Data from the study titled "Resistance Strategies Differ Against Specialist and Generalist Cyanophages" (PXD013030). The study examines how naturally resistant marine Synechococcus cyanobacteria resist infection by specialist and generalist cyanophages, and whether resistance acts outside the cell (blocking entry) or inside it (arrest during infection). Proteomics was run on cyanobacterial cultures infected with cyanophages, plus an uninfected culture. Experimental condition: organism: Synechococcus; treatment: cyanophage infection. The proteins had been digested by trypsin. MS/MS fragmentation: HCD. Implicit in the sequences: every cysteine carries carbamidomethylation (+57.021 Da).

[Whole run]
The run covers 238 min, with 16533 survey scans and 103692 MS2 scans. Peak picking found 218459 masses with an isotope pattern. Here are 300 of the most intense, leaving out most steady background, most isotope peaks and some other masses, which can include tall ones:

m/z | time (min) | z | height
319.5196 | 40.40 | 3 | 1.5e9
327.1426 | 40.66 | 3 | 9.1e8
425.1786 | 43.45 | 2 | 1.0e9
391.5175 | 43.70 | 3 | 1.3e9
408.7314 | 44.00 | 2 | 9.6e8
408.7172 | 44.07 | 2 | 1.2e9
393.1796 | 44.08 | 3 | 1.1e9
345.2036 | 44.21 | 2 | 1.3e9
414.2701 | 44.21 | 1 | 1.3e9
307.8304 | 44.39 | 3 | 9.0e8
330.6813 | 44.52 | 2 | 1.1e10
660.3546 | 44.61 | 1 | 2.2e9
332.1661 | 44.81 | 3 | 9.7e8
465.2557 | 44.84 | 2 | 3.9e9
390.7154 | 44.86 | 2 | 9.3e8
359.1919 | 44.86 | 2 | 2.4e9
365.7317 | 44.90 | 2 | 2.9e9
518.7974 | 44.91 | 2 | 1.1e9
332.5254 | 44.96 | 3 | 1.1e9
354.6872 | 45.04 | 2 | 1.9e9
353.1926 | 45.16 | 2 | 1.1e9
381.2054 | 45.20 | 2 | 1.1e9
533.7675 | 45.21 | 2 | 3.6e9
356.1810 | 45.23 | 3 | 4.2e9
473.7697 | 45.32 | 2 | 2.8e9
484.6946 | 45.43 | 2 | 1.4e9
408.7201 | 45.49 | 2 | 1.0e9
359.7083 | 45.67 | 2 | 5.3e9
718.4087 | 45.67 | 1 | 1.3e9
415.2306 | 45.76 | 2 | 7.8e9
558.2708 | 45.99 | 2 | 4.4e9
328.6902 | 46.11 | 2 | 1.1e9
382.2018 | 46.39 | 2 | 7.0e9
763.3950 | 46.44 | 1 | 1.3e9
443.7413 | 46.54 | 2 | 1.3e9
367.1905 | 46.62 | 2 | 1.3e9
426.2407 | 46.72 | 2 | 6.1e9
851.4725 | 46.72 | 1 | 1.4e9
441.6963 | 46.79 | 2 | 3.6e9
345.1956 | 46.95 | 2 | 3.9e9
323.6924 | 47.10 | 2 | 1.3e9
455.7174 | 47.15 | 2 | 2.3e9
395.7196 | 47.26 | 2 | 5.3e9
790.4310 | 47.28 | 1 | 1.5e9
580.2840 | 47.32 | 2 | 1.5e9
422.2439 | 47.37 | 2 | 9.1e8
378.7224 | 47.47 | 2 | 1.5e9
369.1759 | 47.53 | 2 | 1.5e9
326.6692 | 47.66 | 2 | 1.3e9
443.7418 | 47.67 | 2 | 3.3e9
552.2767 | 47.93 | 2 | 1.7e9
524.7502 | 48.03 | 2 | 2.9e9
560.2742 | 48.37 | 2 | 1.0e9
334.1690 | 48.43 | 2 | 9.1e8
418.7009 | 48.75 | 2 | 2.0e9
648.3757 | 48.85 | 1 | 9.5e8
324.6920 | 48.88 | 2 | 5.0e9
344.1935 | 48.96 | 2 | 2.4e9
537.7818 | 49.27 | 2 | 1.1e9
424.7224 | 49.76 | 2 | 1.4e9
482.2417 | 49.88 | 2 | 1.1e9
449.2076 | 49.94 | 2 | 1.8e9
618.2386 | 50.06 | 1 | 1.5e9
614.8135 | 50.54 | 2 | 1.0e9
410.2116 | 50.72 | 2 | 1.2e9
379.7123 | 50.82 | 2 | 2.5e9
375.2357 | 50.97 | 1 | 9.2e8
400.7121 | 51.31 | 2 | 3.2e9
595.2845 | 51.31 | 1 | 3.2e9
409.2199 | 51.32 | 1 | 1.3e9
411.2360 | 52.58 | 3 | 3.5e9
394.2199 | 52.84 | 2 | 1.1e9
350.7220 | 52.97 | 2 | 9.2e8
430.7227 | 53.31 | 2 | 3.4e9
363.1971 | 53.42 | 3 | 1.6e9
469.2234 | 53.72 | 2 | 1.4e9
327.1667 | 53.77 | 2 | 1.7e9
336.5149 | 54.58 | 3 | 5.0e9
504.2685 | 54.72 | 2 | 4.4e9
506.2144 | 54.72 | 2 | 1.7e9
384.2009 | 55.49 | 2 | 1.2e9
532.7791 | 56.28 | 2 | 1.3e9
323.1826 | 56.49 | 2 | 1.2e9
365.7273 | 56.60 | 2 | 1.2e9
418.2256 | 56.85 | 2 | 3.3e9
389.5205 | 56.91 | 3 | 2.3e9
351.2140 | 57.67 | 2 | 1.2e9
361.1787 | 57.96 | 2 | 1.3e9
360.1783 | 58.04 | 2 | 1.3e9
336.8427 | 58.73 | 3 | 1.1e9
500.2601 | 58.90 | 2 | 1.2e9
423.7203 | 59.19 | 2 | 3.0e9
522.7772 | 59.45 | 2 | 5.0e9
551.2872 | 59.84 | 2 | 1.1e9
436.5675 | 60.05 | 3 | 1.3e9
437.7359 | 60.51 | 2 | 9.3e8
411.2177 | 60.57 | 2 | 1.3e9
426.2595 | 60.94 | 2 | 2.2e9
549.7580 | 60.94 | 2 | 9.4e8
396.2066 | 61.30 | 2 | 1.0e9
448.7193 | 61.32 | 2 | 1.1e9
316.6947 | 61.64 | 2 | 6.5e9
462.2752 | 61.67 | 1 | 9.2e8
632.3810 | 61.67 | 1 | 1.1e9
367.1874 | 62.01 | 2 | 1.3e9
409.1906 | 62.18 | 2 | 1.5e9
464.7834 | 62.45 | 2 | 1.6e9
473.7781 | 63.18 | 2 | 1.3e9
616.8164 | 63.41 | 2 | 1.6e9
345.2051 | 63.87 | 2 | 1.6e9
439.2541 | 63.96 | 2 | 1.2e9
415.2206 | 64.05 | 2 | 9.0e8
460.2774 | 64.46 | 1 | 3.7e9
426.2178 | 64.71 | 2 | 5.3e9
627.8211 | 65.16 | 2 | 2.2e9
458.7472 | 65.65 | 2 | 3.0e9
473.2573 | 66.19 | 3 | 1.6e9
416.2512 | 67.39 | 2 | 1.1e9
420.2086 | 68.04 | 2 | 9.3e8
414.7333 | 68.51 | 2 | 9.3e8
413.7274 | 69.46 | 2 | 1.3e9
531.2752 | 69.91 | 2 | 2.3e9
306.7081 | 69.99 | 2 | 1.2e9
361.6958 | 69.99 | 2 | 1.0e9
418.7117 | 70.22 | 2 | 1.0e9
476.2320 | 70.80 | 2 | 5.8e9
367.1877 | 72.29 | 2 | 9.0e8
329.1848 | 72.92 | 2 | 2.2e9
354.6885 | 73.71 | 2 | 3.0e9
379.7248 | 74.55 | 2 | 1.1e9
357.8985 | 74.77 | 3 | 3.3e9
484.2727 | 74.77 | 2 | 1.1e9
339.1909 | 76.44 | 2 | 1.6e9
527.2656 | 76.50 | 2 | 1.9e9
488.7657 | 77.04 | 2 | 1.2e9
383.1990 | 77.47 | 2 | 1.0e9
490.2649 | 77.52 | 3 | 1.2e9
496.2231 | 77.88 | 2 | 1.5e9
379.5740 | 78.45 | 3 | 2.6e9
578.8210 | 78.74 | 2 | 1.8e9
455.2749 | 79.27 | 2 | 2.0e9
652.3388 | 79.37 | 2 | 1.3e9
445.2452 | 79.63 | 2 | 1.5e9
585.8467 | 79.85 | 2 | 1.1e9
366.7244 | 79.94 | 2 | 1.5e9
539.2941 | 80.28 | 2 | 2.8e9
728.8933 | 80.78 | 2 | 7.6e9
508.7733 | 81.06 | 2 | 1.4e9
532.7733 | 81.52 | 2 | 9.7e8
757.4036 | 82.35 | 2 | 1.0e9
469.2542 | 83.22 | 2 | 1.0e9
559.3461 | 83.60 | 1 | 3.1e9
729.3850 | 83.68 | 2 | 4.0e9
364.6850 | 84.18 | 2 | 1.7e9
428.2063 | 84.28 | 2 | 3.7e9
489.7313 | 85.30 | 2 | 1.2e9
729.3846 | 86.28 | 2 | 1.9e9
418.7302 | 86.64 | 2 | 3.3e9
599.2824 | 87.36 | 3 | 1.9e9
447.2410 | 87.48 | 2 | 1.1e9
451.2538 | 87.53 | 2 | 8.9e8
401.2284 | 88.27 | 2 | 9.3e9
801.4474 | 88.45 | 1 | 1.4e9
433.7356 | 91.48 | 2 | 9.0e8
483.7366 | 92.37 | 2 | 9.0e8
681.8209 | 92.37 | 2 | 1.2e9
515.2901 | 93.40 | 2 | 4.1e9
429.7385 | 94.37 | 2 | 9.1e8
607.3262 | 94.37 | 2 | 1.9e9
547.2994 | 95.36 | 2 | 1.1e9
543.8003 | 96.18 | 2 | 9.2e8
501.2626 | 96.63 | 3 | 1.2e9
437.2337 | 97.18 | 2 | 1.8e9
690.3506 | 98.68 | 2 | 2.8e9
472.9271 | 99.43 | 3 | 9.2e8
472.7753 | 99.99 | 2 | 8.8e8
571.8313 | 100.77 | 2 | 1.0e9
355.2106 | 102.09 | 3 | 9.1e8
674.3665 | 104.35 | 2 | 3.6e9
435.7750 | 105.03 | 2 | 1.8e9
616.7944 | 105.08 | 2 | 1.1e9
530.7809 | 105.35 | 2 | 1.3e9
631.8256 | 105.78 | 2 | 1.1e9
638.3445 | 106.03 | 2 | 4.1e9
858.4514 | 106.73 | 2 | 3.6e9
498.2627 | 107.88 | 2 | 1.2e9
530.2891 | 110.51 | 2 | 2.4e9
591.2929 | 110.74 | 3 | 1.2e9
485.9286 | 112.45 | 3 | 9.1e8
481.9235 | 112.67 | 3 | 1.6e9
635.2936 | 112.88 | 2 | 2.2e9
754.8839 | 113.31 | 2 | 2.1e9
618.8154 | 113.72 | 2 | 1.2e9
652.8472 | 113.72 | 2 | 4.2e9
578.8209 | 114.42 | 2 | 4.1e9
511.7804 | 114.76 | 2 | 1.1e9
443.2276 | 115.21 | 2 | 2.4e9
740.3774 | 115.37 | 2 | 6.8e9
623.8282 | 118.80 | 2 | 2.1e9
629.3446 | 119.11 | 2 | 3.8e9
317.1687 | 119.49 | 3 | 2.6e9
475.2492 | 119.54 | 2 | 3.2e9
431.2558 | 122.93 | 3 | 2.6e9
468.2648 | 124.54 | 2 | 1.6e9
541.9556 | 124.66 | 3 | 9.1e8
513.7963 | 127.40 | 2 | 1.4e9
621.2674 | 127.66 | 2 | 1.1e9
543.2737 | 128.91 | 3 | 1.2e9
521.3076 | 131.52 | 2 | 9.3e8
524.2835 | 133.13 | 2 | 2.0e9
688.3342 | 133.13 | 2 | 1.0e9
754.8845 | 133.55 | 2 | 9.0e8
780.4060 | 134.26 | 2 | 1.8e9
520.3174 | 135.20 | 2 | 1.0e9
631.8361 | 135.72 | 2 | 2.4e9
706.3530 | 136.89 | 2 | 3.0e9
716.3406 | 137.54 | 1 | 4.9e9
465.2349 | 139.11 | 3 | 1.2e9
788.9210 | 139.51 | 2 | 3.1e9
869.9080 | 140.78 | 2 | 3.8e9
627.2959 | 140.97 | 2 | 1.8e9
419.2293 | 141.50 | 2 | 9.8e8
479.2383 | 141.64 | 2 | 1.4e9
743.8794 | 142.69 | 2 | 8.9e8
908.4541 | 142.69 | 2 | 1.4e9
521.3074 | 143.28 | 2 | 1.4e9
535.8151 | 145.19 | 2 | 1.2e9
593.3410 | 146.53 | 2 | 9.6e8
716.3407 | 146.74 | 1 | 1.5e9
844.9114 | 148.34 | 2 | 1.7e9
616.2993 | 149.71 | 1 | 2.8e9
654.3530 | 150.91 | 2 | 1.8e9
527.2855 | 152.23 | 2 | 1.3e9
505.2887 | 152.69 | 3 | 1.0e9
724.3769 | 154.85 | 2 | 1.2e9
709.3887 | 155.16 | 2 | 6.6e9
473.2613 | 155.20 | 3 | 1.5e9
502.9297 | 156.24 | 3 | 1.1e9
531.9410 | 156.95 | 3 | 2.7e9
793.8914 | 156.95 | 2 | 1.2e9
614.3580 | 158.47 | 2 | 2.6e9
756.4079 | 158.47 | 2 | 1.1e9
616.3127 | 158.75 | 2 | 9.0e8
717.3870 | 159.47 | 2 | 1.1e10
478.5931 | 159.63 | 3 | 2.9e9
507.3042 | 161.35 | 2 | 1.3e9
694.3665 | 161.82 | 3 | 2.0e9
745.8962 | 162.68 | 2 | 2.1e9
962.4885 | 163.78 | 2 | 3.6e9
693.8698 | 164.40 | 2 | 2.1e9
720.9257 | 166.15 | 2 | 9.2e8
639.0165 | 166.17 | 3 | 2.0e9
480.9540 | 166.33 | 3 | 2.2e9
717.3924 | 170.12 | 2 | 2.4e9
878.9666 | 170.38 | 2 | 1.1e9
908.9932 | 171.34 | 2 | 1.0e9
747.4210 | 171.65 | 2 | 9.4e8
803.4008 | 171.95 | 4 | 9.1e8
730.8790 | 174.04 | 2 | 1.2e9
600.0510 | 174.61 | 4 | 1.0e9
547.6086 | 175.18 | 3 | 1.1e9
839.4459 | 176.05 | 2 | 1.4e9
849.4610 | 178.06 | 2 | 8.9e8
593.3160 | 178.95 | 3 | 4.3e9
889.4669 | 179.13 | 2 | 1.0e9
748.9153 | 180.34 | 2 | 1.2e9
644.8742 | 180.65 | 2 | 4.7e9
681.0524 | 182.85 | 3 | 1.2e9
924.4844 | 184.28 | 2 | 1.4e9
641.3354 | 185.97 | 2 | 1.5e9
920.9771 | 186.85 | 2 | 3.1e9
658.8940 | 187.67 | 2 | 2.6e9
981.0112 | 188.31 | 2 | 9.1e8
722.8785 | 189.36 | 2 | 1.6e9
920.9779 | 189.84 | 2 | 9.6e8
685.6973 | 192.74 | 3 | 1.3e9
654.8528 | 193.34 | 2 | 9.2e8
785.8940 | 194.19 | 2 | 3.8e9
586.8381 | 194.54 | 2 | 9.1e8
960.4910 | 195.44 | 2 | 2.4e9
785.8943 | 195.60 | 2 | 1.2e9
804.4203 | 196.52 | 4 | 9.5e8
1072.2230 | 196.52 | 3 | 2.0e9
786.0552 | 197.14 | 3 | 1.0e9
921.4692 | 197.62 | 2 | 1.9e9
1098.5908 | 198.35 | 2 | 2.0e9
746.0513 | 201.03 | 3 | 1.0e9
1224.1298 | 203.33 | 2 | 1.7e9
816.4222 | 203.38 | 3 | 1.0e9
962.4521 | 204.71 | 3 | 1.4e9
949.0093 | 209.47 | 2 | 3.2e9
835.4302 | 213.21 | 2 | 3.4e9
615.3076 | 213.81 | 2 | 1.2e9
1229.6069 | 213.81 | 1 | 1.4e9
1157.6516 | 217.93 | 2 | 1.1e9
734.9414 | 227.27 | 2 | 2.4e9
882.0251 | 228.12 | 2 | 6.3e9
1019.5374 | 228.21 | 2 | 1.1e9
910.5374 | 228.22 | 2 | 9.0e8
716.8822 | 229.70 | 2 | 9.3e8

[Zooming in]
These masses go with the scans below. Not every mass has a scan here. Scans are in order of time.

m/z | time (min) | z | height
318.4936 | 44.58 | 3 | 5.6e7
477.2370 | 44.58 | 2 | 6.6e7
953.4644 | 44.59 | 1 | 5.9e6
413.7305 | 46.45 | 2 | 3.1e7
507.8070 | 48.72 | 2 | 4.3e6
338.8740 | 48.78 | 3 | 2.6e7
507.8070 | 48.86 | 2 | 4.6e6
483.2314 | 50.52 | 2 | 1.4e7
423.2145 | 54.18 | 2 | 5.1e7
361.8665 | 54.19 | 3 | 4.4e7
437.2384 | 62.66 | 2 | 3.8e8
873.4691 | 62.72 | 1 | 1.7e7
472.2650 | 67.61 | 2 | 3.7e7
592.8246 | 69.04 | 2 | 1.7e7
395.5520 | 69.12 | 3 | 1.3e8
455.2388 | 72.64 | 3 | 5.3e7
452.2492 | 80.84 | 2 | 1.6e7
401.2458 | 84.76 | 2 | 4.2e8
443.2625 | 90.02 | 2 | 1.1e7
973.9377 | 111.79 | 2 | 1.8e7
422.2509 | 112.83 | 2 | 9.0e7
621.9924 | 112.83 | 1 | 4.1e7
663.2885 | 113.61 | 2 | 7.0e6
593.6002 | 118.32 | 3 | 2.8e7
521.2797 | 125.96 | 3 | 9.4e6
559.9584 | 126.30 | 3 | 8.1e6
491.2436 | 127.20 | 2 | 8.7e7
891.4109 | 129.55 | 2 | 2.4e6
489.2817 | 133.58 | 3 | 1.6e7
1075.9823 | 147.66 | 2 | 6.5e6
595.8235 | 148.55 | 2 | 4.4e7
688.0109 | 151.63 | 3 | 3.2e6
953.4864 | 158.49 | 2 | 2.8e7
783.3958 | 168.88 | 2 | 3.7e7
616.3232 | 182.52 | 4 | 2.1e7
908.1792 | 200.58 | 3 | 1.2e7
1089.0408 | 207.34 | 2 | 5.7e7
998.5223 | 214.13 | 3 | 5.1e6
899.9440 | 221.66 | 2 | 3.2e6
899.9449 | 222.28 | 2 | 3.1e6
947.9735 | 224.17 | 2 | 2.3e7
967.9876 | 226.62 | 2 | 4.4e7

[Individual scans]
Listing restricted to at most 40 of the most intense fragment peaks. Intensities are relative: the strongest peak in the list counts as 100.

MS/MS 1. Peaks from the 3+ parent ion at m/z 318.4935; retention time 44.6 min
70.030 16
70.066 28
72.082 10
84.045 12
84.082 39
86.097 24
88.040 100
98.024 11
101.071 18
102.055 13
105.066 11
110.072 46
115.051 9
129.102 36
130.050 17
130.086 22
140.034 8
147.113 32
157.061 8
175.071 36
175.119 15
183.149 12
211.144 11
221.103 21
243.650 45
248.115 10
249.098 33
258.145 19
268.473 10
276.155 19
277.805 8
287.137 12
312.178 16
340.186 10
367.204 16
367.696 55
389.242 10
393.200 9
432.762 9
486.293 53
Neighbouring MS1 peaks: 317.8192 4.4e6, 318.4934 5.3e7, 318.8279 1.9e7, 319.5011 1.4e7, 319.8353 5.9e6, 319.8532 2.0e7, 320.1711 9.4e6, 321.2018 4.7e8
Ions assigned: [(147.113, "y1"), (276.155, "y2"), (389.242, "y3"), (486.293, "y4"), (243.650, "y4²⁺"), (312.178, "y5²⁺"), (129.102, "y1-H2O"), (130.086, "y1-NH3"), (258.145, "y2-H2O"), (367.204, "y6-H2O²⁺"), (367.696, "y6-NH3²⁺"), (88.040, "a1"), (175.071, "a2"), (183.149, "int PI-CO"), (211.144, "int PI"), (340.186, "int PIE"), (70.066, "P immonium"), (84.045, "E-H2O immonium"), (84.082, "K-NH3 immonium"), (86.097, "L/I immonium"), (101.071, "Q immonium"), (102.055, "E immonium"), (110.072, "H immonium")]
Possible sequences: {"DSQHPIEK": "99%"}

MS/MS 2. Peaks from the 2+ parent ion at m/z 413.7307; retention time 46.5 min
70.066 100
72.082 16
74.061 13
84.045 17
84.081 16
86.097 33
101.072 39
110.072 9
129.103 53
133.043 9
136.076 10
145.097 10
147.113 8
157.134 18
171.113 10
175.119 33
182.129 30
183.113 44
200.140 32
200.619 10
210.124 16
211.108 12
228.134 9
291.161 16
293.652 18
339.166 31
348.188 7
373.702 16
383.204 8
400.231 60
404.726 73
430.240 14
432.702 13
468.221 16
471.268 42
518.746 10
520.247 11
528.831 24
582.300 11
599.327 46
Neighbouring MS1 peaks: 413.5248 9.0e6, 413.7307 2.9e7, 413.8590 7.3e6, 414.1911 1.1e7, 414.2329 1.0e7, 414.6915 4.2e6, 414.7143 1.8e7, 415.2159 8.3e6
Ions assigned: [(175.119, "y1"), (400.231, "y3"), (471.268, "y4"), (599.327, "y5"), (228.134, "b2"), (383.204, "y3-NH3"), (582.300, "y5-NH3"), (210.124, "b2-H2O"), (211.108, "b2-NH3"), (339.166, "b3-NH3"), (101.072, "a1"), (200.140, "a2"), (404.726, "p-H2O²⁺"), (70.066, "P immonium"), (72.082, "V immonium"), (84.045, "Q-NH3 immonium")]
Possible sequences: {"QVQAPQR": "99%"}

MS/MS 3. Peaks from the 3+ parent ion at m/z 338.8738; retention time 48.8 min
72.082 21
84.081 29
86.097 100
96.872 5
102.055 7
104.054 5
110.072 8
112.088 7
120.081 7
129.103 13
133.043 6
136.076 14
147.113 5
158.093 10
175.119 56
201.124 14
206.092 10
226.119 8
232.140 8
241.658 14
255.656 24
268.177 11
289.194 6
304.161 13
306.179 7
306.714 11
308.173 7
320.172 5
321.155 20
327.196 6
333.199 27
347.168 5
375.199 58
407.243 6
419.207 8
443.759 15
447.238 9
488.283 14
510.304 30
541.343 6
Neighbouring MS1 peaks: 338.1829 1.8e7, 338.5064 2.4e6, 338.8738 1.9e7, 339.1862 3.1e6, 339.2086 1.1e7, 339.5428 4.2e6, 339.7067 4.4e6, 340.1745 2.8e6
Ions assigned: [(175.119, "y1"), (304.161, "y2"), (375.199, "y3"), (488.283, "y4"), (443.759, "y7²⁺"), (158.093, "y1-NH3"), (268.177, "b2-NH3"), (510.304, "b4-NH3"), (255.656, "b4-NH3²⁺"), (333.199, "p-NH3³⁺"), (84.081, "K-NH3 immonium"), (86.097, "L/I immonium"), (102.055, "E immonium"), (112.088, "R-NH3 immonium")]
Possible sequences: {"KRIEIAER": "99%"}

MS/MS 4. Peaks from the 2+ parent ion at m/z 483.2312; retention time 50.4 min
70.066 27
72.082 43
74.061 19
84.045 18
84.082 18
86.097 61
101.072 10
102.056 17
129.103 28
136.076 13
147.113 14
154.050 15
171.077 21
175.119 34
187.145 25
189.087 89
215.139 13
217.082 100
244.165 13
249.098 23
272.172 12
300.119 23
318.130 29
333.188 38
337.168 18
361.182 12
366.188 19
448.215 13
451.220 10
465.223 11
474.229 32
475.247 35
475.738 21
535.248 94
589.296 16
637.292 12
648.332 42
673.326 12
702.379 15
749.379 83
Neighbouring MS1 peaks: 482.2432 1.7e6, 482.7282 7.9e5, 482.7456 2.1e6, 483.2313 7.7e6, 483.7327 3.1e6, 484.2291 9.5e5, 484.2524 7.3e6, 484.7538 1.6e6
Ions assigned: [(175.119, "y1"), (333.188, "y3"), (448.215, "y4"), (535.248, "y5"), (648.332, "y6"), (749.379, "y7"), (217.082, "b2"), (318.130, "b3"), (366.188, "y7-H2O²⁺"), (300.119, "b3-H2O"), (189.087, "a2"), (474.229, "p-H2O²⁺"), (187.145, "int TL-CO"), (215.139, "int TL"), (74.061, "T immonium"), (84.045, "E-H2O immonium"), (86.097, "L/I immonium"), (102.056, "E immonium")]
Possible sequences: {"SETLSDGTR": "99%"}

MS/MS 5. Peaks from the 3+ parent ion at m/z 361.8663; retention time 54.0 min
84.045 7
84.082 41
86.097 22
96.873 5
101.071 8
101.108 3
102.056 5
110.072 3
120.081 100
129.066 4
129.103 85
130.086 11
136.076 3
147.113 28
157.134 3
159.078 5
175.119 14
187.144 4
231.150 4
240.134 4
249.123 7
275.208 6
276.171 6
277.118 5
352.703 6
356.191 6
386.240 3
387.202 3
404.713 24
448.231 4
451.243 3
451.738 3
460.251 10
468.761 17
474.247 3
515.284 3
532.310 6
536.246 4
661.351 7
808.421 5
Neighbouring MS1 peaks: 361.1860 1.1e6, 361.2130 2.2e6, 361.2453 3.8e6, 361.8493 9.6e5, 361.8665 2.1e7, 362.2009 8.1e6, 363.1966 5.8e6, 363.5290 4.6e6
Ions assigned: [(147.113, "y1"), (275.208, "y2"), (532.310, "y4"), (661.351, "y5"), (808.421, "y6"), (404.713, "y6²⁺"), (468.761, "y7²⁺"), (276.171, "b2"), (129.103, "y1-H2O"), (130.086, "y1-NH3"), (386.240, "y3-H2O"), (515.284, "y4-NH3"), (460.251, "y7-NH3²⁺"), (356.191, "p-NH3³⁺"), (249.123, "int FE-CO"), (277.118, "int FE"), (84.045, "E-H2O immonium"), (84.082, "K-NH3 immonium"), (101.071, "Q immonium"), (101.108, "K immonium"), (102.056, "E immonium"), (120.081, "F immonium")]
Possible sequences: {"FKFEQEKK": "99%"}

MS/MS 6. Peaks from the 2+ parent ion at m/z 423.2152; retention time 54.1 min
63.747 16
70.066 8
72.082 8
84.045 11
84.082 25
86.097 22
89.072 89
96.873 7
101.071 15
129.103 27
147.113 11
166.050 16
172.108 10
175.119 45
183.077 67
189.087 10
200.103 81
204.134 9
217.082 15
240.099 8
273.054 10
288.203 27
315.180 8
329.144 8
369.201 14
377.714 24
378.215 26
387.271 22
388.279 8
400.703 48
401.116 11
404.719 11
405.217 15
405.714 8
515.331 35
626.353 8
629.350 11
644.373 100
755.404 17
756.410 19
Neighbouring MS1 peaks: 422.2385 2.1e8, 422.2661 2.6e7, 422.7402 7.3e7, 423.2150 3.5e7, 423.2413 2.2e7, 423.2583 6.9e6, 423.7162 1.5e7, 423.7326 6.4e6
Ions assigned: [(175.119, "y1"), (369.201, "y3"), (629.350, "y5"), (315.180, "y5²⁺"), (217.082, "b2"), (189.087, "a2"), (84.045, "E-H2O immonium"), (86.097, "L/I immonium")]
Possible sequences: {"SEFIHGR": "85%"}
Likely interfering peptide: AQEQVLR (2+), giving b2 200.103, y2 288.203, b3 329.144, y3 387.271, y4 515.331, y5 644.373

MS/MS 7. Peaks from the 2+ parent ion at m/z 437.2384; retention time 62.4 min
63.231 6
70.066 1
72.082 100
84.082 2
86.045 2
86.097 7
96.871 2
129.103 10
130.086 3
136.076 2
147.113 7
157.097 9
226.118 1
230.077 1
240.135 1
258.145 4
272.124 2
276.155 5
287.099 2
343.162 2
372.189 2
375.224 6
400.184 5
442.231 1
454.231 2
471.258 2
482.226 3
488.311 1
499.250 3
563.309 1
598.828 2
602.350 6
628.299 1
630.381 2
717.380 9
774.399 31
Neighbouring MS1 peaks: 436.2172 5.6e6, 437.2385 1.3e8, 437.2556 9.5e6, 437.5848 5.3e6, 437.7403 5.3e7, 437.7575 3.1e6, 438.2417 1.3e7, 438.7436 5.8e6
Ions assigned: [(147.113, "y1"), (276.155, "y2"), (375.224, "y3"), (488.311, "y4"), (602.350, "y5"), (717.380, "y6"), (774.399, "y7"), (157.097, "b2"), (272.124, "b3"), (499.250, "b5"), (130.086, "y1-NH3"), (258.145, "y2-H2O"), (482.226, "b5-NH3"), (129.103, "a2"), (471.258, "a5"), (230.077, "int DN"), (287.099, "int GDN"), (343.162, "int DNL"), (400.184, "int GDNL"), (442.231, "int DNLV"), (72.082, "V immonium"), (84.082, "K-NH3 immonium"), (86.097, "L/I immonium")]
Possible sequences: {"VGDNLVEK": "99%"}

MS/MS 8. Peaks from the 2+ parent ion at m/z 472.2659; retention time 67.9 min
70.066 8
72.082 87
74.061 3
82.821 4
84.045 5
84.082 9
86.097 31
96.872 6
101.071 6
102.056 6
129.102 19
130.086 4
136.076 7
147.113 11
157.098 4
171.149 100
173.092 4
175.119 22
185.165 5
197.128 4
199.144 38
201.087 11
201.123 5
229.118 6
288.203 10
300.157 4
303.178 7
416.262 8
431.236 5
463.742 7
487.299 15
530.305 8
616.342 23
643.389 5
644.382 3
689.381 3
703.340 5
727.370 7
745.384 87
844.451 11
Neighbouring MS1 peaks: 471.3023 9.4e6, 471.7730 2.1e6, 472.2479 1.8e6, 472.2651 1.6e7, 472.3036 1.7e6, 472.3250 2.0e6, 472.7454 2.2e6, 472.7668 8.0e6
Ions assigned: [(175.119, "y1"), (303.178, "y2"), (416.262, "y3"), (487.299, "y4"), (616.342, "y5"), (745.384, "y6"), (844.451, "y7"), (199.144, "b2"), (727.370, "y6-H2O"), (171.149, "a2"), (201.123, "int VE-CO"), (229.118, "int VE"), (72.082, "V immonium"), (84.045, "E-H2O immonium"), (86.097, "L/I immonium"), (101.071, "Q immonium"), (102.056, "E immonium")]
Possible sequences: {"VVEEALQR": "99%"}
Likely interfering peptide: AEVIVAANR (2+), giving b2 201.087, b3 300.157, y4 431.236, y5 530.305, y6 643.389

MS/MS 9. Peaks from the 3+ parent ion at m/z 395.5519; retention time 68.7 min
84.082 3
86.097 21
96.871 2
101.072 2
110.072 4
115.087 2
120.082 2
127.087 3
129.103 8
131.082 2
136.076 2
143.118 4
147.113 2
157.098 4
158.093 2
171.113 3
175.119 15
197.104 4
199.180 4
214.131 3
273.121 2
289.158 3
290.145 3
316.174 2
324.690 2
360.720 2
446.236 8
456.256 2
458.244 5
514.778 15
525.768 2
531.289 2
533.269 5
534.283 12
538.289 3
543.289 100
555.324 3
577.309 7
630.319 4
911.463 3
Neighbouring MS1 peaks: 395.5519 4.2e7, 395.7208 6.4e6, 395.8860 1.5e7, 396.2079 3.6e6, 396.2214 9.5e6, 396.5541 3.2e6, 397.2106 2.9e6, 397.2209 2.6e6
Ions assigned: [(175.119, "y1"), (290.145, "y2"), (446.236, "y4"), (533.269, "y5"), (630.319, "y6"), (514.778, "y9²⁺"), (543.289, "y10²⁺"), (157.098, "b2"), (555.324, "b5"), (158.093, "y1-NH3"), (273.121, "y2-NH3"), (534.283, "y10-H2O²⁺"), (129.103, "a2"), (143.118, "int GL-CO"), (171.113, "int GL"), (456.256, "int GLRE"), (86.097, "L/I immonium")]
Possible sequences: {"VGLREPSGVDR": "99%"}

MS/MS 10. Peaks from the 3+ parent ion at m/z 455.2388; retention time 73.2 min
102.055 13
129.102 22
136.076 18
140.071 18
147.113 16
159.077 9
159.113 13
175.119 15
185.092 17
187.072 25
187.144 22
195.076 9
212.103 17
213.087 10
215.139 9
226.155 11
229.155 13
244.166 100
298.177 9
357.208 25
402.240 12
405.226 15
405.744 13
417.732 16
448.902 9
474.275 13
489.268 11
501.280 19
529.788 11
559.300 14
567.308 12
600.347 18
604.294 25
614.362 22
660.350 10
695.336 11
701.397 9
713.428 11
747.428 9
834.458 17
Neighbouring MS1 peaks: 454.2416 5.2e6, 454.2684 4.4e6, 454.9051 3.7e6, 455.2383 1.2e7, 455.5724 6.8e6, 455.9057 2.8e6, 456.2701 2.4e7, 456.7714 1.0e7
Ions assigned: [(147.113, "y1"), (747.428, "y6"), (834.458, "y7"), (417.732, "y7²⁺"), (474.275, "y8²⁺"), (567.308, "y10²⁺"), (129.102, "y1-H2O"), (529.788, "y9-H2O²⁺"), (213.087, "b2-H2O"), (102.055, "a1")]
Possible sequences: {"ETGELSTEELKK": "90%"}

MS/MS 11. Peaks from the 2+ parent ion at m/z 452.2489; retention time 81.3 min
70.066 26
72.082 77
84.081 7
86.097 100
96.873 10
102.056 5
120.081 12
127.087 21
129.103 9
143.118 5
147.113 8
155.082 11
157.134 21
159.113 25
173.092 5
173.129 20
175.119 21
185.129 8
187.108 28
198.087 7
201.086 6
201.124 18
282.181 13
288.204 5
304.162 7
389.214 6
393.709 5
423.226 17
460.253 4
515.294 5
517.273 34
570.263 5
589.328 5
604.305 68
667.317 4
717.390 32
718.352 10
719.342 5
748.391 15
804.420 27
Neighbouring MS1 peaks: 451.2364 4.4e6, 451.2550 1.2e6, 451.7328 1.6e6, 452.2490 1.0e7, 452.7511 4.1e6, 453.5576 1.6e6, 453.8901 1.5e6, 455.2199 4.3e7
Ions assigned: [(175.119, "y1"), (389.214, "y3"), (460.253, "y4"), (517.273, "y5"), (604.305, "y6"), (717.390, "y7"), (804.420, "y8"), (187.108, "b2"), (393.709, "y8-H2O²⁺"), (282.181, "b3-H2O"), (159.113, "a2"), (173.129, "int SL-CO"), (201.124, "int SL"), (72.082, "V immonium"), (86.097, "L/I immonium")]
Possible sequences: {"VSLSGAVDR": "99%"}

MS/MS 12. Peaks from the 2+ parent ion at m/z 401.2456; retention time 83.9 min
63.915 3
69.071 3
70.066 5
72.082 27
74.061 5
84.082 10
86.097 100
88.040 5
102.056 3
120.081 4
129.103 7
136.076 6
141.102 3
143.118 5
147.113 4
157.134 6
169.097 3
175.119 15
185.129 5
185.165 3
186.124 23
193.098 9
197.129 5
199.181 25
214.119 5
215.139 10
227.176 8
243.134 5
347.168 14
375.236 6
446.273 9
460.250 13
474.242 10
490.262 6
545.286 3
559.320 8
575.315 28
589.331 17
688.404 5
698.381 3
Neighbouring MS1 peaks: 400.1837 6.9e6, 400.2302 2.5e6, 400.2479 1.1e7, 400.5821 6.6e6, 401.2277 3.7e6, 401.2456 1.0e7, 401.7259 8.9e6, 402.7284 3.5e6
Ions assigned: [(175.119, "y1"), (446.273, "y4"), (575.315, "y5"), (688.404, "y6"), (227.176, "b2"), (199.181, "a2"), (197.129, "int LT-H2O"), (215.139, "int LT"), (243.134, "int IE"), (74.061, "T immonium"), (86.097, "L/I immonium"), (102.056, "E immonium")]
Possible sequences: {"IIEGLTR": "70%"}

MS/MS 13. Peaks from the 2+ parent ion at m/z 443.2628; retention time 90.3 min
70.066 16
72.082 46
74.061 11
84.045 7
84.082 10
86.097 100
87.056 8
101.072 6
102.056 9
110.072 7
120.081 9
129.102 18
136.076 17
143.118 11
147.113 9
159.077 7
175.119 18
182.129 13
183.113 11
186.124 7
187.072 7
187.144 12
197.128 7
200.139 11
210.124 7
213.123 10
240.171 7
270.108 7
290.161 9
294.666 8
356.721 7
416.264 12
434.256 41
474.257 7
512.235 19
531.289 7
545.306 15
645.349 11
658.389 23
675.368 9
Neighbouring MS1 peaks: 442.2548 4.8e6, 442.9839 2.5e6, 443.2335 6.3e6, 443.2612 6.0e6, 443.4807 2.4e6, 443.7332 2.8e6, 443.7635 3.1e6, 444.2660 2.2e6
Ions assigned: [(175.119, "y1"), (416.264, "y3"), (545.306, "y4"), (658.389, "y5"), (210.124, "b2-H2O"), (101.072, "a1"), (200.139, "a2"), (434.256, "p-H2O²⁺"), (72.082, "V immonium"), (84.045, "E-H2O immonium"), (86.097, "L/I immonium"), (102.056, "E immonium")]
Possible sequences: {"QVLELQR": "80%", "NLLEQLR": "10%"}
Different peptides fit this precursor.

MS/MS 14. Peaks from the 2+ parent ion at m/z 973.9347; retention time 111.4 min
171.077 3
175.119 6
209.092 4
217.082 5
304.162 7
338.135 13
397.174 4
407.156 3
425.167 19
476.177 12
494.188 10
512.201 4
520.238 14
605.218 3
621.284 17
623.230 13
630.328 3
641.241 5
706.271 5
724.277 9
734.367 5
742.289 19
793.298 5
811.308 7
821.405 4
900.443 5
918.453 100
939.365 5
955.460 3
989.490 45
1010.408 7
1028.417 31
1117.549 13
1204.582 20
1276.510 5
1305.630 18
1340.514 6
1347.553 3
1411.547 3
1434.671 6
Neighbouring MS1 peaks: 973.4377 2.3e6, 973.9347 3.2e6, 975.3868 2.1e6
Ions assigned: -
Possible sequences: unknown

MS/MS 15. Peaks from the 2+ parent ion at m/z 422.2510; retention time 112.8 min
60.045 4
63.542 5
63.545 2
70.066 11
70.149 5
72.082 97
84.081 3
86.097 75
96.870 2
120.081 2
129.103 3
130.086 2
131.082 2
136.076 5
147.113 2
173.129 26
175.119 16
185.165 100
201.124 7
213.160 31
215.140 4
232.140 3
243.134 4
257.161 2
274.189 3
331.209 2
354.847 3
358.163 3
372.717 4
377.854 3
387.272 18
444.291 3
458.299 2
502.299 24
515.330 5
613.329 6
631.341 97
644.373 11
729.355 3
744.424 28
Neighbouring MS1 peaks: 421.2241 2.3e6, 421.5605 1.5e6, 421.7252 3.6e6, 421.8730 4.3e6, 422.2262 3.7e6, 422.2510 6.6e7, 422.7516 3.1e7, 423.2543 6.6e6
Ions assigned: [(175.119, "y1"), (274.189, "y2"), (387.272, "y3"), (502.299, "y4"), (631.341, "y5"), (744.424, "y6"), (372.717, "y6²⁺"), (213.160, "b2"), (257.161, "y2-NH3"), (613.329, "y5-H2O"), (185.165, "a2"), (215.140, "int LE-CO"), (243.134, "int LE"), (358.163, "int LED"), (72.082, "V immonium"), (86.097, "L/I immonium")]
Possible sequences: {"VLEDLVR": "50%", "VIEDLVR": "50%"}
Mass alone cannot separate the I and L versions.

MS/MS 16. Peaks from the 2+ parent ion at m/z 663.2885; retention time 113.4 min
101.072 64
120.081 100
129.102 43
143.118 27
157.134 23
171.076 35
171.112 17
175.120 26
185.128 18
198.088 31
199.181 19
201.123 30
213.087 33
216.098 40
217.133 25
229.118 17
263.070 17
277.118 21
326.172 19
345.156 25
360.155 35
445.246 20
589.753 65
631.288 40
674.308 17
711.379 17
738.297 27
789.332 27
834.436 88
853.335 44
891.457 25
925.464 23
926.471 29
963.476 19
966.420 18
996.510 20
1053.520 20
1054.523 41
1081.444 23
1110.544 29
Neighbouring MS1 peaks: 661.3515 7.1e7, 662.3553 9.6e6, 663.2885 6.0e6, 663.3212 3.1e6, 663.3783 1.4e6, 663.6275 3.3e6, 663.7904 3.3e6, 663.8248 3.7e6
Ions assigned: [(175.120, "y1"), (853.335, "y7"), (966.420, "y8"), (1081.444, "y9"), (589.753, "y10²⁺"), (360.155, "b3"), (674.308, "y6-CH4SO"), (789.332, "y7-CH4SO"), (217.133, "a2"), (631.288, "p-CH4SO²⁺"), (326.172, "int PDL"), (120.081, "F immonium")]
Possible sequences: {"FPDLN(+0.98)GEETM(+15.99)R": "98%"}

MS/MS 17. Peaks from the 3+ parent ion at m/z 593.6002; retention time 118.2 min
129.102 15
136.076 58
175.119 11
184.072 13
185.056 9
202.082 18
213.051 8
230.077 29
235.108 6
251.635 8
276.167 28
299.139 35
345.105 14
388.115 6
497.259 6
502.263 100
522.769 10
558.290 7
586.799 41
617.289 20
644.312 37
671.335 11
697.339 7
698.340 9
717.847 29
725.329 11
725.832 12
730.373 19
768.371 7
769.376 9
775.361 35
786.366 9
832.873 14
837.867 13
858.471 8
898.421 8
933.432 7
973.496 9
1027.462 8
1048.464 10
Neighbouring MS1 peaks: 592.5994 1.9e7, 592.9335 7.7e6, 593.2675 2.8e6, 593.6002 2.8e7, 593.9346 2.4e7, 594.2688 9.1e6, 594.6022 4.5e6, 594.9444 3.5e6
Ions assigned: [(175.119, "y1"), (276.167, "y2"), (502.263, "y4"), (251.635, "y4²⁺"), (617.289, "y5"), (730.373, "y6"), (858.471, "y7"), (973.496, "y8"), (522.769, "y9²⁺"), (558.290, "y10²⁺"), (586.799, "y11²⁺"), (644.312, "y12²⁺"), (717.847, "y13²⁺"), (775.361, "y14²⁺"), (832.873, "y15²⁺"), (230.077, "b2"), (345.105, "b3"), (213.051, "b2-NH3"), (202.082, "a2")]
Possible sequences: {"NDDFDGAADKLDPETR": "99%"}

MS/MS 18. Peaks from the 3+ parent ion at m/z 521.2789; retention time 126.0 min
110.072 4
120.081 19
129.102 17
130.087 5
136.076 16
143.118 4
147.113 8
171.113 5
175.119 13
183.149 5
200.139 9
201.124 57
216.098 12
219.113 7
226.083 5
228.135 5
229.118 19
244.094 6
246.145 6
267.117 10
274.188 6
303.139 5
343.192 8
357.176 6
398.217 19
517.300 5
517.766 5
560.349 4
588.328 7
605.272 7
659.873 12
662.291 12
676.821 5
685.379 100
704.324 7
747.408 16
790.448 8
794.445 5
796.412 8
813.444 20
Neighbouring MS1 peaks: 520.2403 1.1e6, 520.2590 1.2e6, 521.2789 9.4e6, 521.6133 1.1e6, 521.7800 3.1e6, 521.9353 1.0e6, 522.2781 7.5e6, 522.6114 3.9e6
Ions assigned: [(147.113, "y1"), (560.349, "y5"), (794.445, "y7"), (659.873, "y13²⁺"), (244.094, "b2"), (129.102, "y1-H2O"), (130.087, "y1-NH3"), (226.083, "b2-H2O"), (216.098, "a2"), (136.076, "Y immonium")]
Possible sequences: {"NEPTAAALAYGLDKK": "75%"}

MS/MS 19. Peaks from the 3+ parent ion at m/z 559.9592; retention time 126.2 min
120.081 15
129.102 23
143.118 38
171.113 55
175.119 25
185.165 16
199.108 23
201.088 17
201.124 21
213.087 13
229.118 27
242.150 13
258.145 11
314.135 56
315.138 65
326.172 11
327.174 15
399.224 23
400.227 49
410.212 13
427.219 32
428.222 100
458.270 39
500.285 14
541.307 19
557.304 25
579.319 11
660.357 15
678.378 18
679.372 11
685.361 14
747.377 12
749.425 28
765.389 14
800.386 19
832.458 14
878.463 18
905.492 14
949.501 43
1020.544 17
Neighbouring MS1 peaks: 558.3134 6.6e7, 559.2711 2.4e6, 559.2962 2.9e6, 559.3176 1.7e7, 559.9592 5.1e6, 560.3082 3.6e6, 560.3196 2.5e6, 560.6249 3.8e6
Ions assigned: [(175.119, "y1"), (500.285, "y4"), (557.304, "y5"), (685.361, "y6"), (800.386, "y7"), (765.389, "b7"), (878.463, "b8"), (747.377, "b7-H2O")]
Possible sequences: {"IHGLEQSLDQGPLDR": "90%"}
Likely interfering peptide: VAAEAVLSMTK (2+), giving b2 171.113, b3 242.150, y5 579.319, y7 749.425, y9 949.501, y10 1020.544

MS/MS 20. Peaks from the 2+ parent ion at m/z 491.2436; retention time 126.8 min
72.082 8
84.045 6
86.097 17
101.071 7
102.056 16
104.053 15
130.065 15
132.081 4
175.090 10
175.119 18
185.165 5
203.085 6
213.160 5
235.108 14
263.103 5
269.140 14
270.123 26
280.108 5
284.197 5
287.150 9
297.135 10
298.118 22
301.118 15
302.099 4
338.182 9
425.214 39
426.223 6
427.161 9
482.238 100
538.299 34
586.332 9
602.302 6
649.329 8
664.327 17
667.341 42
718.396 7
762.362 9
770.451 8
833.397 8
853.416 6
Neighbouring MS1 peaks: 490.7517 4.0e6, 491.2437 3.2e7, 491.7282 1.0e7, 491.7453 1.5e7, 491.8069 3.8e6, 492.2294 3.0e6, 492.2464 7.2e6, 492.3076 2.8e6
Ions assigned: [(175.119, "y1"), (338.182, "y2"), (425.214, "y3"), (538.299, "y4"), (667.341, "y5"), (853.416, "y6"), (649.329, "y5-H2O"), (297.135, "b2-H2O"), (298.118, "b2-NH3"), (427.161, "b3-NH3"), (101.071, "a1"), (287.150, "a2"), (482.238, "p-H2O²⁺"), (84.045, "E-H2O immonium"), (86.097, "L/I immonium"), (102.056, "E immonium")]
Possible sequences: {"QWELSYR": "99%"}

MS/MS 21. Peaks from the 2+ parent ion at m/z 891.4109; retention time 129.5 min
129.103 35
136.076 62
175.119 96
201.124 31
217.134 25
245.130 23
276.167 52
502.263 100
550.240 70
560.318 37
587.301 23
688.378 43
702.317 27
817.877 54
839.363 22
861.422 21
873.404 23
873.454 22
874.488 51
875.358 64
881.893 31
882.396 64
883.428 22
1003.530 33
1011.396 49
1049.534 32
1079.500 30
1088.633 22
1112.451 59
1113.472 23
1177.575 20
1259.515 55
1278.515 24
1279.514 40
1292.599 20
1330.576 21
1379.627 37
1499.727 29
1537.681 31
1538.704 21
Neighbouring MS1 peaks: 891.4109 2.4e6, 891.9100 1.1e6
Ions assigned: [(175.119, "y1"), (276.167, "y2"), (502.263, "y4"), (1259.515, "b12-H2O")]
Possible sequences: {"NDDFDGAADKLDPETR isolated at M+3": "25%", "N(+0.98)DDFDGAADKLDPETR isolated at M+2": "15%"}
The 1 Da shift has two readings: isotope or deamidation.

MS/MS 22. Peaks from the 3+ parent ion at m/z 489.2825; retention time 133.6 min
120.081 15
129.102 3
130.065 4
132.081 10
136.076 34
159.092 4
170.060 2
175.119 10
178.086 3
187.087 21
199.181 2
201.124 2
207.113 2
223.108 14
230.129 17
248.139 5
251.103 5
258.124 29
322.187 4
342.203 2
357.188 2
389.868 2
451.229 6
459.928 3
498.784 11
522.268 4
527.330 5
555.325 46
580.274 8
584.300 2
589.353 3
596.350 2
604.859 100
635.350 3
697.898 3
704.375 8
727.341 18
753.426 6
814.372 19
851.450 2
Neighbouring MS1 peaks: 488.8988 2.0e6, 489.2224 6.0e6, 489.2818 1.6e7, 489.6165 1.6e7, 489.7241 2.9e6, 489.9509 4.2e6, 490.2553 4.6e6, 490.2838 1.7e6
Ions assigned: [(175.119, "y1"), (527.330, "y5"), (753.426, "y7"), (498.784, "y9²⁺"), (555.325, "y10²⁺"), (604.859, "y11²⁺"), (697.898, "y12²⁺"), (258.124, "b2"), (596.350, "y11-NH3²⁺"), (230.129, "a2"), (201.124, "int LS"), (159.092, "W immonium")]
Possible sequences: {"AWVLSRPEPAALR": "99%"}

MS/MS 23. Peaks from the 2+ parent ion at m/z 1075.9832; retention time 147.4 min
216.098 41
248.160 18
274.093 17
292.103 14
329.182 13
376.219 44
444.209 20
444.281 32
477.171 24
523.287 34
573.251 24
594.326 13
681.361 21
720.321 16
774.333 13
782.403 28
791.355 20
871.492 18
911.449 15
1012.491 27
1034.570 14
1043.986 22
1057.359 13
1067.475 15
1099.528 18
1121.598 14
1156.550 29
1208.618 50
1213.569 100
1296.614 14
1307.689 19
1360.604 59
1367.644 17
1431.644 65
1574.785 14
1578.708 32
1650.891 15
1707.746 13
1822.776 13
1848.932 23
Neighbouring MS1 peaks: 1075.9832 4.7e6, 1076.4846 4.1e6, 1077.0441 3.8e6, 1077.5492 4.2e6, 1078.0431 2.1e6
Ions assigned: [(248.160, "y2"), (376.219, "y4"), (523.287, "y5"), (594.326, "y6"), (681.361, "y7"), (782.403, "y8"), (911.449, "y9"), (1012.491, "y10"), (1099.528, "y11"), (1156.550, "y12"), (1213.569, "y13"), (1360.604, "y14"), (1431.644, "y15"), (1578.708, "y16"), (1707.746, "y17"), (1822.776, "y18"), (216.098, "b2"), (329.182, "b3"), (444.209, "b4"), (573.251, "b5"), (720.321, "b6"), (791.355, "b7"), (1296.614, "y14-CH4SO"), (1367.644, "y15-CH4SO"), (774.333, "b7-NH3"), (1043.986, "p-CH4SO²⁺"), (1067.475, "p-NH3²⁺")]
Possible sequences: {"TNLDEFAM(+15.99)GGSTETSAFGATK": "99%"}

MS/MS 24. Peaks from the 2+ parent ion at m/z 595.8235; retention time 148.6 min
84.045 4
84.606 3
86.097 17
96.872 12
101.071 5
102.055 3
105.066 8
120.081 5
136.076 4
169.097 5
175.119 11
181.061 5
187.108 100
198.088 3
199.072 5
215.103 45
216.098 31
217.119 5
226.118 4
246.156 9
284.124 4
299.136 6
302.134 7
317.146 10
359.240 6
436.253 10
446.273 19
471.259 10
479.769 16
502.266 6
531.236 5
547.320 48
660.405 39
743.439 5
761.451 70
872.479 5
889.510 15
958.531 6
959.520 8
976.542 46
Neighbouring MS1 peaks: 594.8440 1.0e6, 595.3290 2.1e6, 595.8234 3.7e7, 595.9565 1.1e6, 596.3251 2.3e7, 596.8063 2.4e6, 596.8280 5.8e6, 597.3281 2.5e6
Ions assigned: [(175.119, "y1"), (246.156, "y2"), (359.240, "y3"), (446.273, "y4"), (547.320, "y5"), (660.405, "y6"), (761.451, "y7"), (889.510, "y8"), (976.542, "y9"), (215.103, "b2"), (302.134, "b3"), (531.236, "b5"), (743.439, "y7-H2O"), (872.479, "y8-NH3"), (436.253, "y8-H2O²⁺"), (958.531, "y9-H2O"), (959.520, "y9-NH3"), (479.769, "y9-H2O²⁺"), (284.124, "b3-H2O"), (187.108, "a2"), (198.088, "int SQ-H2O"), (216.098, "int SQ"), (299.136, "int SQT-H2O"), (317.146, "int SQT"), (84.045, "Q-NH3 immonium"), (86.097, "L/I immonium"), (101.071, "Q immonium")]
Possible sequences: {"DVSQTLTSLAR": "99%"}

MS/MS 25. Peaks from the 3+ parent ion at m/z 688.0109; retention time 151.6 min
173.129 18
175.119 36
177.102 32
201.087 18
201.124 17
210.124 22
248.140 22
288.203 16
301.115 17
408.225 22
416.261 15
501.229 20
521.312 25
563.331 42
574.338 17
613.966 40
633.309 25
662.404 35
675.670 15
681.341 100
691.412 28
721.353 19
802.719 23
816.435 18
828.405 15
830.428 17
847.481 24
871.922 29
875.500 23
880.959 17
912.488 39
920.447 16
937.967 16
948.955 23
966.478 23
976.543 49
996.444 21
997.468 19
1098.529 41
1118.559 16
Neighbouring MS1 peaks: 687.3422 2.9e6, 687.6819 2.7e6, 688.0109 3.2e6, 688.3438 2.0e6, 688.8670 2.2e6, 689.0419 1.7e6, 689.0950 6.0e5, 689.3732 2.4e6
Ions assigned: [(175.119, "y1"), (416.261, "y3"), (563.331, "y4"), (662.404, "y5"), (847.481, "y7"), (816.435, "y14²⁺"), (937.967, "y16²⁺"), (966.478, "y17²⁺"), (301.115, "b3"), (996.444, "b9-NH3"), (681.341, "p-H2O³⁺")]
Possible sequences: {"QGDQADRIEAEGQVFLQR isolated at M+2": "95%"}

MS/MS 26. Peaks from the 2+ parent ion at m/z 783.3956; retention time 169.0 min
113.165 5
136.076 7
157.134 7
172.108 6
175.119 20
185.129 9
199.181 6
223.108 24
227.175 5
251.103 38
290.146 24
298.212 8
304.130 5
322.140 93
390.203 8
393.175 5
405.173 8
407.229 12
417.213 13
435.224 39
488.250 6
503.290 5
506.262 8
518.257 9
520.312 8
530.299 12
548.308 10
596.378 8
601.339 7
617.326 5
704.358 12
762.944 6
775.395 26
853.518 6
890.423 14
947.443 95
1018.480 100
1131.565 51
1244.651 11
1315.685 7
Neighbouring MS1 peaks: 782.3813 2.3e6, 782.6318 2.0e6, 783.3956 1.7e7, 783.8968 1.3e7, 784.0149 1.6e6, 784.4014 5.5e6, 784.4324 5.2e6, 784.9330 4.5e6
Ions assigned: [(175.119, "y1"), (290.146, "y2"), (405.173, "y3"), (518.257, "y4"), (617.326, "y5"), (704.358, "y6"), (775.395, "y7"), (890.423, "y8"), (947.443, "y9"), (1018.480, "y10"), (1131.565, "y11"), (1244.651, "y12"), (1315.685, "y13"), (251.103, "b2"), (322.140, "b3"), (435.224, "b4"), (548.308, "b5"), (304.130, "b3-H2O"), (417.213, "b4-H2O"), (530.299, "b5-H2O"), (601.339, "b6-H2O"), (223.108, "a2"), (407.229, "a4"), (520.312, "a5"), (157.134, "int AL-CO"), (185.129, "int AL"), (199.181, "int LL-CO"), (227.175, "int LL"), (298.212, "int ALL"), (136.076, "Y immonium")]
Possible sequences: {"SYALLAGDASVLDDR": "99%"}

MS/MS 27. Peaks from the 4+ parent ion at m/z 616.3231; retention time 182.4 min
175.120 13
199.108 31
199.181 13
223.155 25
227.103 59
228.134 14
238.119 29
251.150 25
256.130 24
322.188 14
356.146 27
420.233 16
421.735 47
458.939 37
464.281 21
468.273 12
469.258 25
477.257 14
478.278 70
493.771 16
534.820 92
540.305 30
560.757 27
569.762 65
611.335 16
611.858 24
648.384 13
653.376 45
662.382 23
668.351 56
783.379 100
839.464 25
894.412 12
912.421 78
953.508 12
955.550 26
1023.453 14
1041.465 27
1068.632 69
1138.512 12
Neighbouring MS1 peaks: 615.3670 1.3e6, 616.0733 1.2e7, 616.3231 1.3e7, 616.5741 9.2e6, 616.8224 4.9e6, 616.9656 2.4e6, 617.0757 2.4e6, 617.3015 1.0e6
Ions assigned: [(175.120, "y1"), (322.188, "y2"), (469.258, "y3"), (611.335, "y5"), (668.351, "y6"), (783.379, "y7"), (912.421, "y8"), (1041.465, "y9"), (1138.512, "y10"), (569.762, "y10²⁺"), (251.150, "b2"), (478.278, "b4"), (648.384, "b6"), (421.735, "b8²⁺"), (955.550, "b9"), (1068.632, "b10"), (534.820, "b10²⁺"), (611.858, "b12²⁺"), (662.382, "b13²⁺"), (894.412, "y8-H2O"), (1023.453, "y9-H2O"), (560.757, "y10-H2O²⁺"), (653.376, "b13-H2O²⁺"), (223.155, "a2"), (199.108, "int TP"), (227.103, "int PE"), (228.134, "int LN"), (238.119, "int PGT-H2O"), (256.130, "int PGT"), (356.146, "int PEE")]
Possible sequences: {"HILNLGHGILPGTPEEN(+0.98)GAAFFR isolated at M+1": "90%"}

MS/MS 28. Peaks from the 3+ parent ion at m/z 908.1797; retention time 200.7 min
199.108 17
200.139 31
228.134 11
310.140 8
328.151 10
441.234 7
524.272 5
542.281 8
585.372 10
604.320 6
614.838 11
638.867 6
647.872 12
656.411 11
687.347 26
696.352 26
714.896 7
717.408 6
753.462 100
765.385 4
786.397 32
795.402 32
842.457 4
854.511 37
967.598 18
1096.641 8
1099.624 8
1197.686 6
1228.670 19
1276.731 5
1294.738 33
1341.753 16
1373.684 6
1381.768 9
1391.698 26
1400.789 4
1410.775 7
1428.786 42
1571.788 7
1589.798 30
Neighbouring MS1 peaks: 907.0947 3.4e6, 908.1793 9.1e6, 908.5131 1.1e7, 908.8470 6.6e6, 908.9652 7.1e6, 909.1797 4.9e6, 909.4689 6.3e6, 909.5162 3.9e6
Ions assigned: [(585.372, "y5"), (854.511, "y8"), (967.598, "y9"), (1096.641, "y10"), (1197.686, "y11"), (1294.738, "y12"), (647.872, "y12²⁺"), (1381.768, "y13"), (656.411, "b6"), (753.462, "b7"), (1099.624, "b11"), (1228.670, "b12"), (614.838, "b12²⁺"), (1341.753, "b13"), (1428.786, "b14"), (714.896, "b14²⁺"), (1276.731, "y12-H2O"), (638.867, "y12-H2O²⁺"), (1410.775, "b14-H2O"), (1400.789, "a14"), (199.108, "int PT"), (310.140, "int PTE-H2O"), (328.151, "int PTE"), (441.234, "int PTEL"), (542.281, "int PTELT")]
Possible sequences: {"TTALIRPFGAAELSPTELTPAPISLR": "90%"}

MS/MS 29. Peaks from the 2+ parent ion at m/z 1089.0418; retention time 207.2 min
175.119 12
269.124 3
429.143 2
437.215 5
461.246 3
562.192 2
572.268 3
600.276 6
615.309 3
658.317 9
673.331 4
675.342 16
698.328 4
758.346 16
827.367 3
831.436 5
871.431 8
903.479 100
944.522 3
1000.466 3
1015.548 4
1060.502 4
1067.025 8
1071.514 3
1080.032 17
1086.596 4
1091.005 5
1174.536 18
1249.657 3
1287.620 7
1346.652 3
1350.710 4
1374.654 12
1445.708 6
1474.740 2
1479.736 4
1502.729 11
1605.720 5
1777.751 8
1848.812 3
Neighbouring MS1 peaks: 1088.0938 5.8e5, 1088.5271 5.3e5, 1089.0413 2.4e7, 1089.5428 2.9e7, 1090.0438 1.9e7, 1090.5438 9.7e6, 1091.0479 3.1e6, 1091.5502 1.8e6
Ions assigned: -
Possible sequences: not identified

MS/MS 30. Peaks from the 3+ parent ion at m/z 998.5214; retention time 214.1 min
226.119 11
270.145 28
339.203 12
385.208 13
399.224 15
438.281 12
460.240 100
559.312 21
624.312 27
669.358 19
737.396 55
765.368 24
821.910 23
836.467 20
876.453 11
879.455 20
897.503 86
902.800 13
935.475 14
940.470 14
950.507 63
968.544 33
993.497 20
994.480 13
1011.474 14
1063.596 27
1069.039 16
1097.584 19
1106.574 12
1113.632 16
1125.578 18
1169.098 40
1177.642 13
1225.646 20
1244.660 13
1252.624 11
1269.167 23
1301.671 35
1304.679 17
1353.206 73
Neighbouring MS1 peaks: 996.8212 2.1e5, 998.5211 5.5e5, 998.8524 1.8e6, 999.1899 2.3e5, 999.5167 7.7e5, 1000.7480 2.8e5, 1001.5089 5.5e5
Ions assigned: [(460.240, "y4"), (559.312, "y5"), (897.503, "y9"), (968.544, "y10"), (1097.584, "y11"), (1244.660, "y12"), (1301.671, "y13"), (399.224, "b4"), (669.358, "b7"), (876.453, "b9-H2O"), (226.119, "int APG"), (339.203, "int PGAI")]
Possible sequences: {"VIDAVGNPQDLNLTEIGFEAPGAIVPSEK": "90%"}
Likely interfering peptide: SSLPASLSLTRPCSETELLNVINATYR (3+), giving b4 385.208, y5 624.312, y6 737.396, y7 836.467, y8 950.507, y9 1063.596, b11 1113.632

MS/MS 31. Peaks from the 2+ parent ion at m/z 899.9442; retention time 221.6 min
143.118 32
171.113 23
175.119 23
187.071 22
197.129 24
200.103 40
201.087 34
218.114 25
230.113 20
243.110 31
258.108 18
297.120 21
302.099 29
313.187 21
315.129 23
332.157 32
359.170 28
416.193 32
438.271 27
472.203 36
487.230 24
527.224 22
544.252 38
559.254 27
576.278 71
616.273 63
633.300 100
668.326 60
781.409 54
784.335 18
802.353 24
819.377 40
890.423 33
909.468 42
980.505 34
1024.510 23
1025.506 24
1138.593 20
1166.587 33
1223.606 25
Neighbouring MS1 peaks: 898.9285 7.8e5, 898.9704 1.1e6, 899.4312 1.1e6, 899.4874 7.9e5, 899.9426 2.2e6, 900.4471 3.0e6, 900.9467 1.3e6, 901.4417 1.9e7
Ions assigned: [(218.114, "y2"), (332.157, "y3"), (576.278, "y5"), (633.300, "y6"), (819.377, "y7"), (890.423, "y8"), (171.113, "b2"), (472.203, "b5"), (668.326, "b7"), (781.409, "b8"), (909.468, "b9"), (980.505, "b10"), (1166.587, "b11"), (1223.606, "b12"), (200.103, "y2-H2O"), (201.087, "y2-NH3"), (315.129, "y3-NH3"), (559.254, "y5-NH3"), (616.273, "y6-NH3"), (802.353, "y7-NH3"), (143.118, "a2"), (1138.593, "a11"), (187.071, "int GE"), (197.129, "int PV"), (243.110, "int NQ"), (302.099, "int GED"), (313.187, "int LQA"), (359.170, "int PFN"), (416.193, "int GPFN"), (438.271, "int PVLQ"), (487.230, "int PFNQ")]
Possible sequences: {"GIGEDPVLQAWGPFNQA": "99%"}

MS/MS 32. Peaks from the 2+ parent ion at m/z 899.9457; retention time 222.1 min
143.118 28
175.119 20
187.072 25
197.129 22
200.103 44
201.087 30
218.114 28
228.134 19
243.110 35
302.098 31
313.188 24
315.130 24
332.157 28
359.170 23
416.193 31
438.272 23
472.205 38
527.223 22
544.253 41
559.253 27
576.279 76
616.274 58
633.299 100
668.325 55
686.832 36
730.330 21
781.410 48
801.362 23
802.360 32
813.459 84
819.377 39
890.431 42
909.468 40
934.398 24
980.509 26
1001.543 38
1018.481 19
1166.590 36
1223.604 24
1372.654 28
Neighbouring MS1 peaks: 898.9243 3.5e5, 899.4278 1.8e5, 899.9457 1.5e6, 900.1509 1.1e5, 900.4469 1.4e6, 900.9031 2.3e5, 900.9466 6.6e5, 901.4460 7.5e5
The same precursor as scan 31 and at about the same time. Shared peaks include scan 31's b10, b11, b12, y2, y3, y5, y6 and y7.
Ions assigned: [(218.114, "y2"), (332.157, "y3"), (576.279, "y5"), (633.299, "y6"), (819.377, "y7"), (1018.481, "y9"), (228.134, "b3"), (472.205, "b5"), (668.325, "b7"), (781.410, "b8"), (909.468, "b9"), (980.509, "b10"), (1166.590, "b11"), (1223.604, "b12"), (200.103, "y2-H2O"), (201.087, "y2-NH3"), (315.130, "y3-NH3"), (559.253, "y5-NH3"), (616.274, "y6-NH3"), (802.360, "y7-NH3"), (143.118, "a2"), (187.072, "int GE"), (197.129, "int PV"), (243.110, "int NQ"), (302.098, "int GED"), (313.188, "int LQA"), (359.170, "int PFN"), (416.193, "int GPFN"), (438.272, "int PVLQ")]
Possible sequences: {"GIGEDPVLQAWGPFNQA": "99%"}

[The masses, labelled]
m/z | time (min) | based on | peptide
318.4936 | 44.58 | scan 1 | DSQHPIEK
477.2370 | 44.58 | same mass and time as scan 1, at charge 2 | DSQHPIEK
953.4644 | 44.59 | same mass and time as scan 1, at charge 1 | DSQHPIEK
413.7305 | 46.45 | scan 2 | QVQAPQR
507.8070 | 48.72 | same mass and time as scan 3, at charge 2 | KRIEIAER
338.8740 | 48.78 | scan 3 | KRIEIAER
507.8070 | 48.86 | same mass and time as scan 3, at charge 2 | KRIEIAER
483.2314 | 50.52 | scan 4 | SETLSDGTR
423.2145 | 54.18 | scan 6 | SEFIHGR
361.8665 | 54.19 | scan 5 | FKFEQEKK
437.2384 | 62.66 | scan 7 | VGDNLVEK
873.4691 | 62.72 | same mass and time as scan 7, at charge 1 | VGDNLVEK
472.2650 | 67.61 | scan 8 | VVEEALQR
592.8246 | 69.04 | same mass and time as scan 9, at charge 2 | VGLREPSGVDR
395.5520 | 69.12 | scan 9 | VGLREPSGVDR
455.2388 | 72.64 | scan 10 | ETGELSTEELKK
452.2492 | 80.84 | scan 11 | VSLSGAVDR
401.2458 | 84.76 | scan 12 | IIEGLTR (uncertain)
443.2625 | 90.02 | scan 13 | QVLELQR (uncertain)
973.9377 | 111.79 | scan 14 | unlabelled
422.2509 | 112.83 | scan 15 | VLEDLVR (I or L uncertain)
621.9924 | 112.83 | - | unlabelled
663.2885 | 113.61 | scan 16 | FPDLN(+0.98)GEETM(+15.99)R
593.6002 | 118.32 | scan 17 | NDDFDGAADKLDPETR
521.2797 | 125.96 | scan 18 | NEPTAAALAYGLDKK (uncertain)
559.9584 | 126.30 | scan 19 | IHGLEQSLDQGPLDR
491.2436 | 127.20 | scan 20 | QWELSYR
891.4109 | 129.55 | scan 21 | NDDFDGAADKLDPETR isolated at M+3 (only a guess)
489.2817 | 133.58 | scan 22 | AWVLSRPEPAALR
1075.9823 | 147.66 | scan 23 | TNLDEFAM(+15.99)GGSTETSAFGATK
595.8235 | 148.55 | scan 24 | DVSQTLTSLAR
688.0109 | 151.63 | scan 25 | QGDQADRIEAEGQVFLQR isolated at M+2
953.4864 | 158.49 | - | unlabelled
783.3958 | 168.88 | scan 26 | SYALLAGDASVLDDR
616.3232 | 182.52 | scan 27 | HILNLGHGILPGTPEEN(+0.98)GAAFFR isolated at M+1
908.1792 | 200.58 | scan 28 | TTALIRPFGAAELSPTELTPAPISLR
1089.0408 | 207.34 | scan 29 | unlabelled
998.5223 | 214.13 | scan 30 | VIDAVGNPQDLNLTEIGFEAPGAIVPSEK
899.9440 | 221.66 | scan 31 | GIGEDPVLQAWGPFNQA
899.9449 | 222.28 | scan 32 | GIGEDPVLQAWGPFNQA
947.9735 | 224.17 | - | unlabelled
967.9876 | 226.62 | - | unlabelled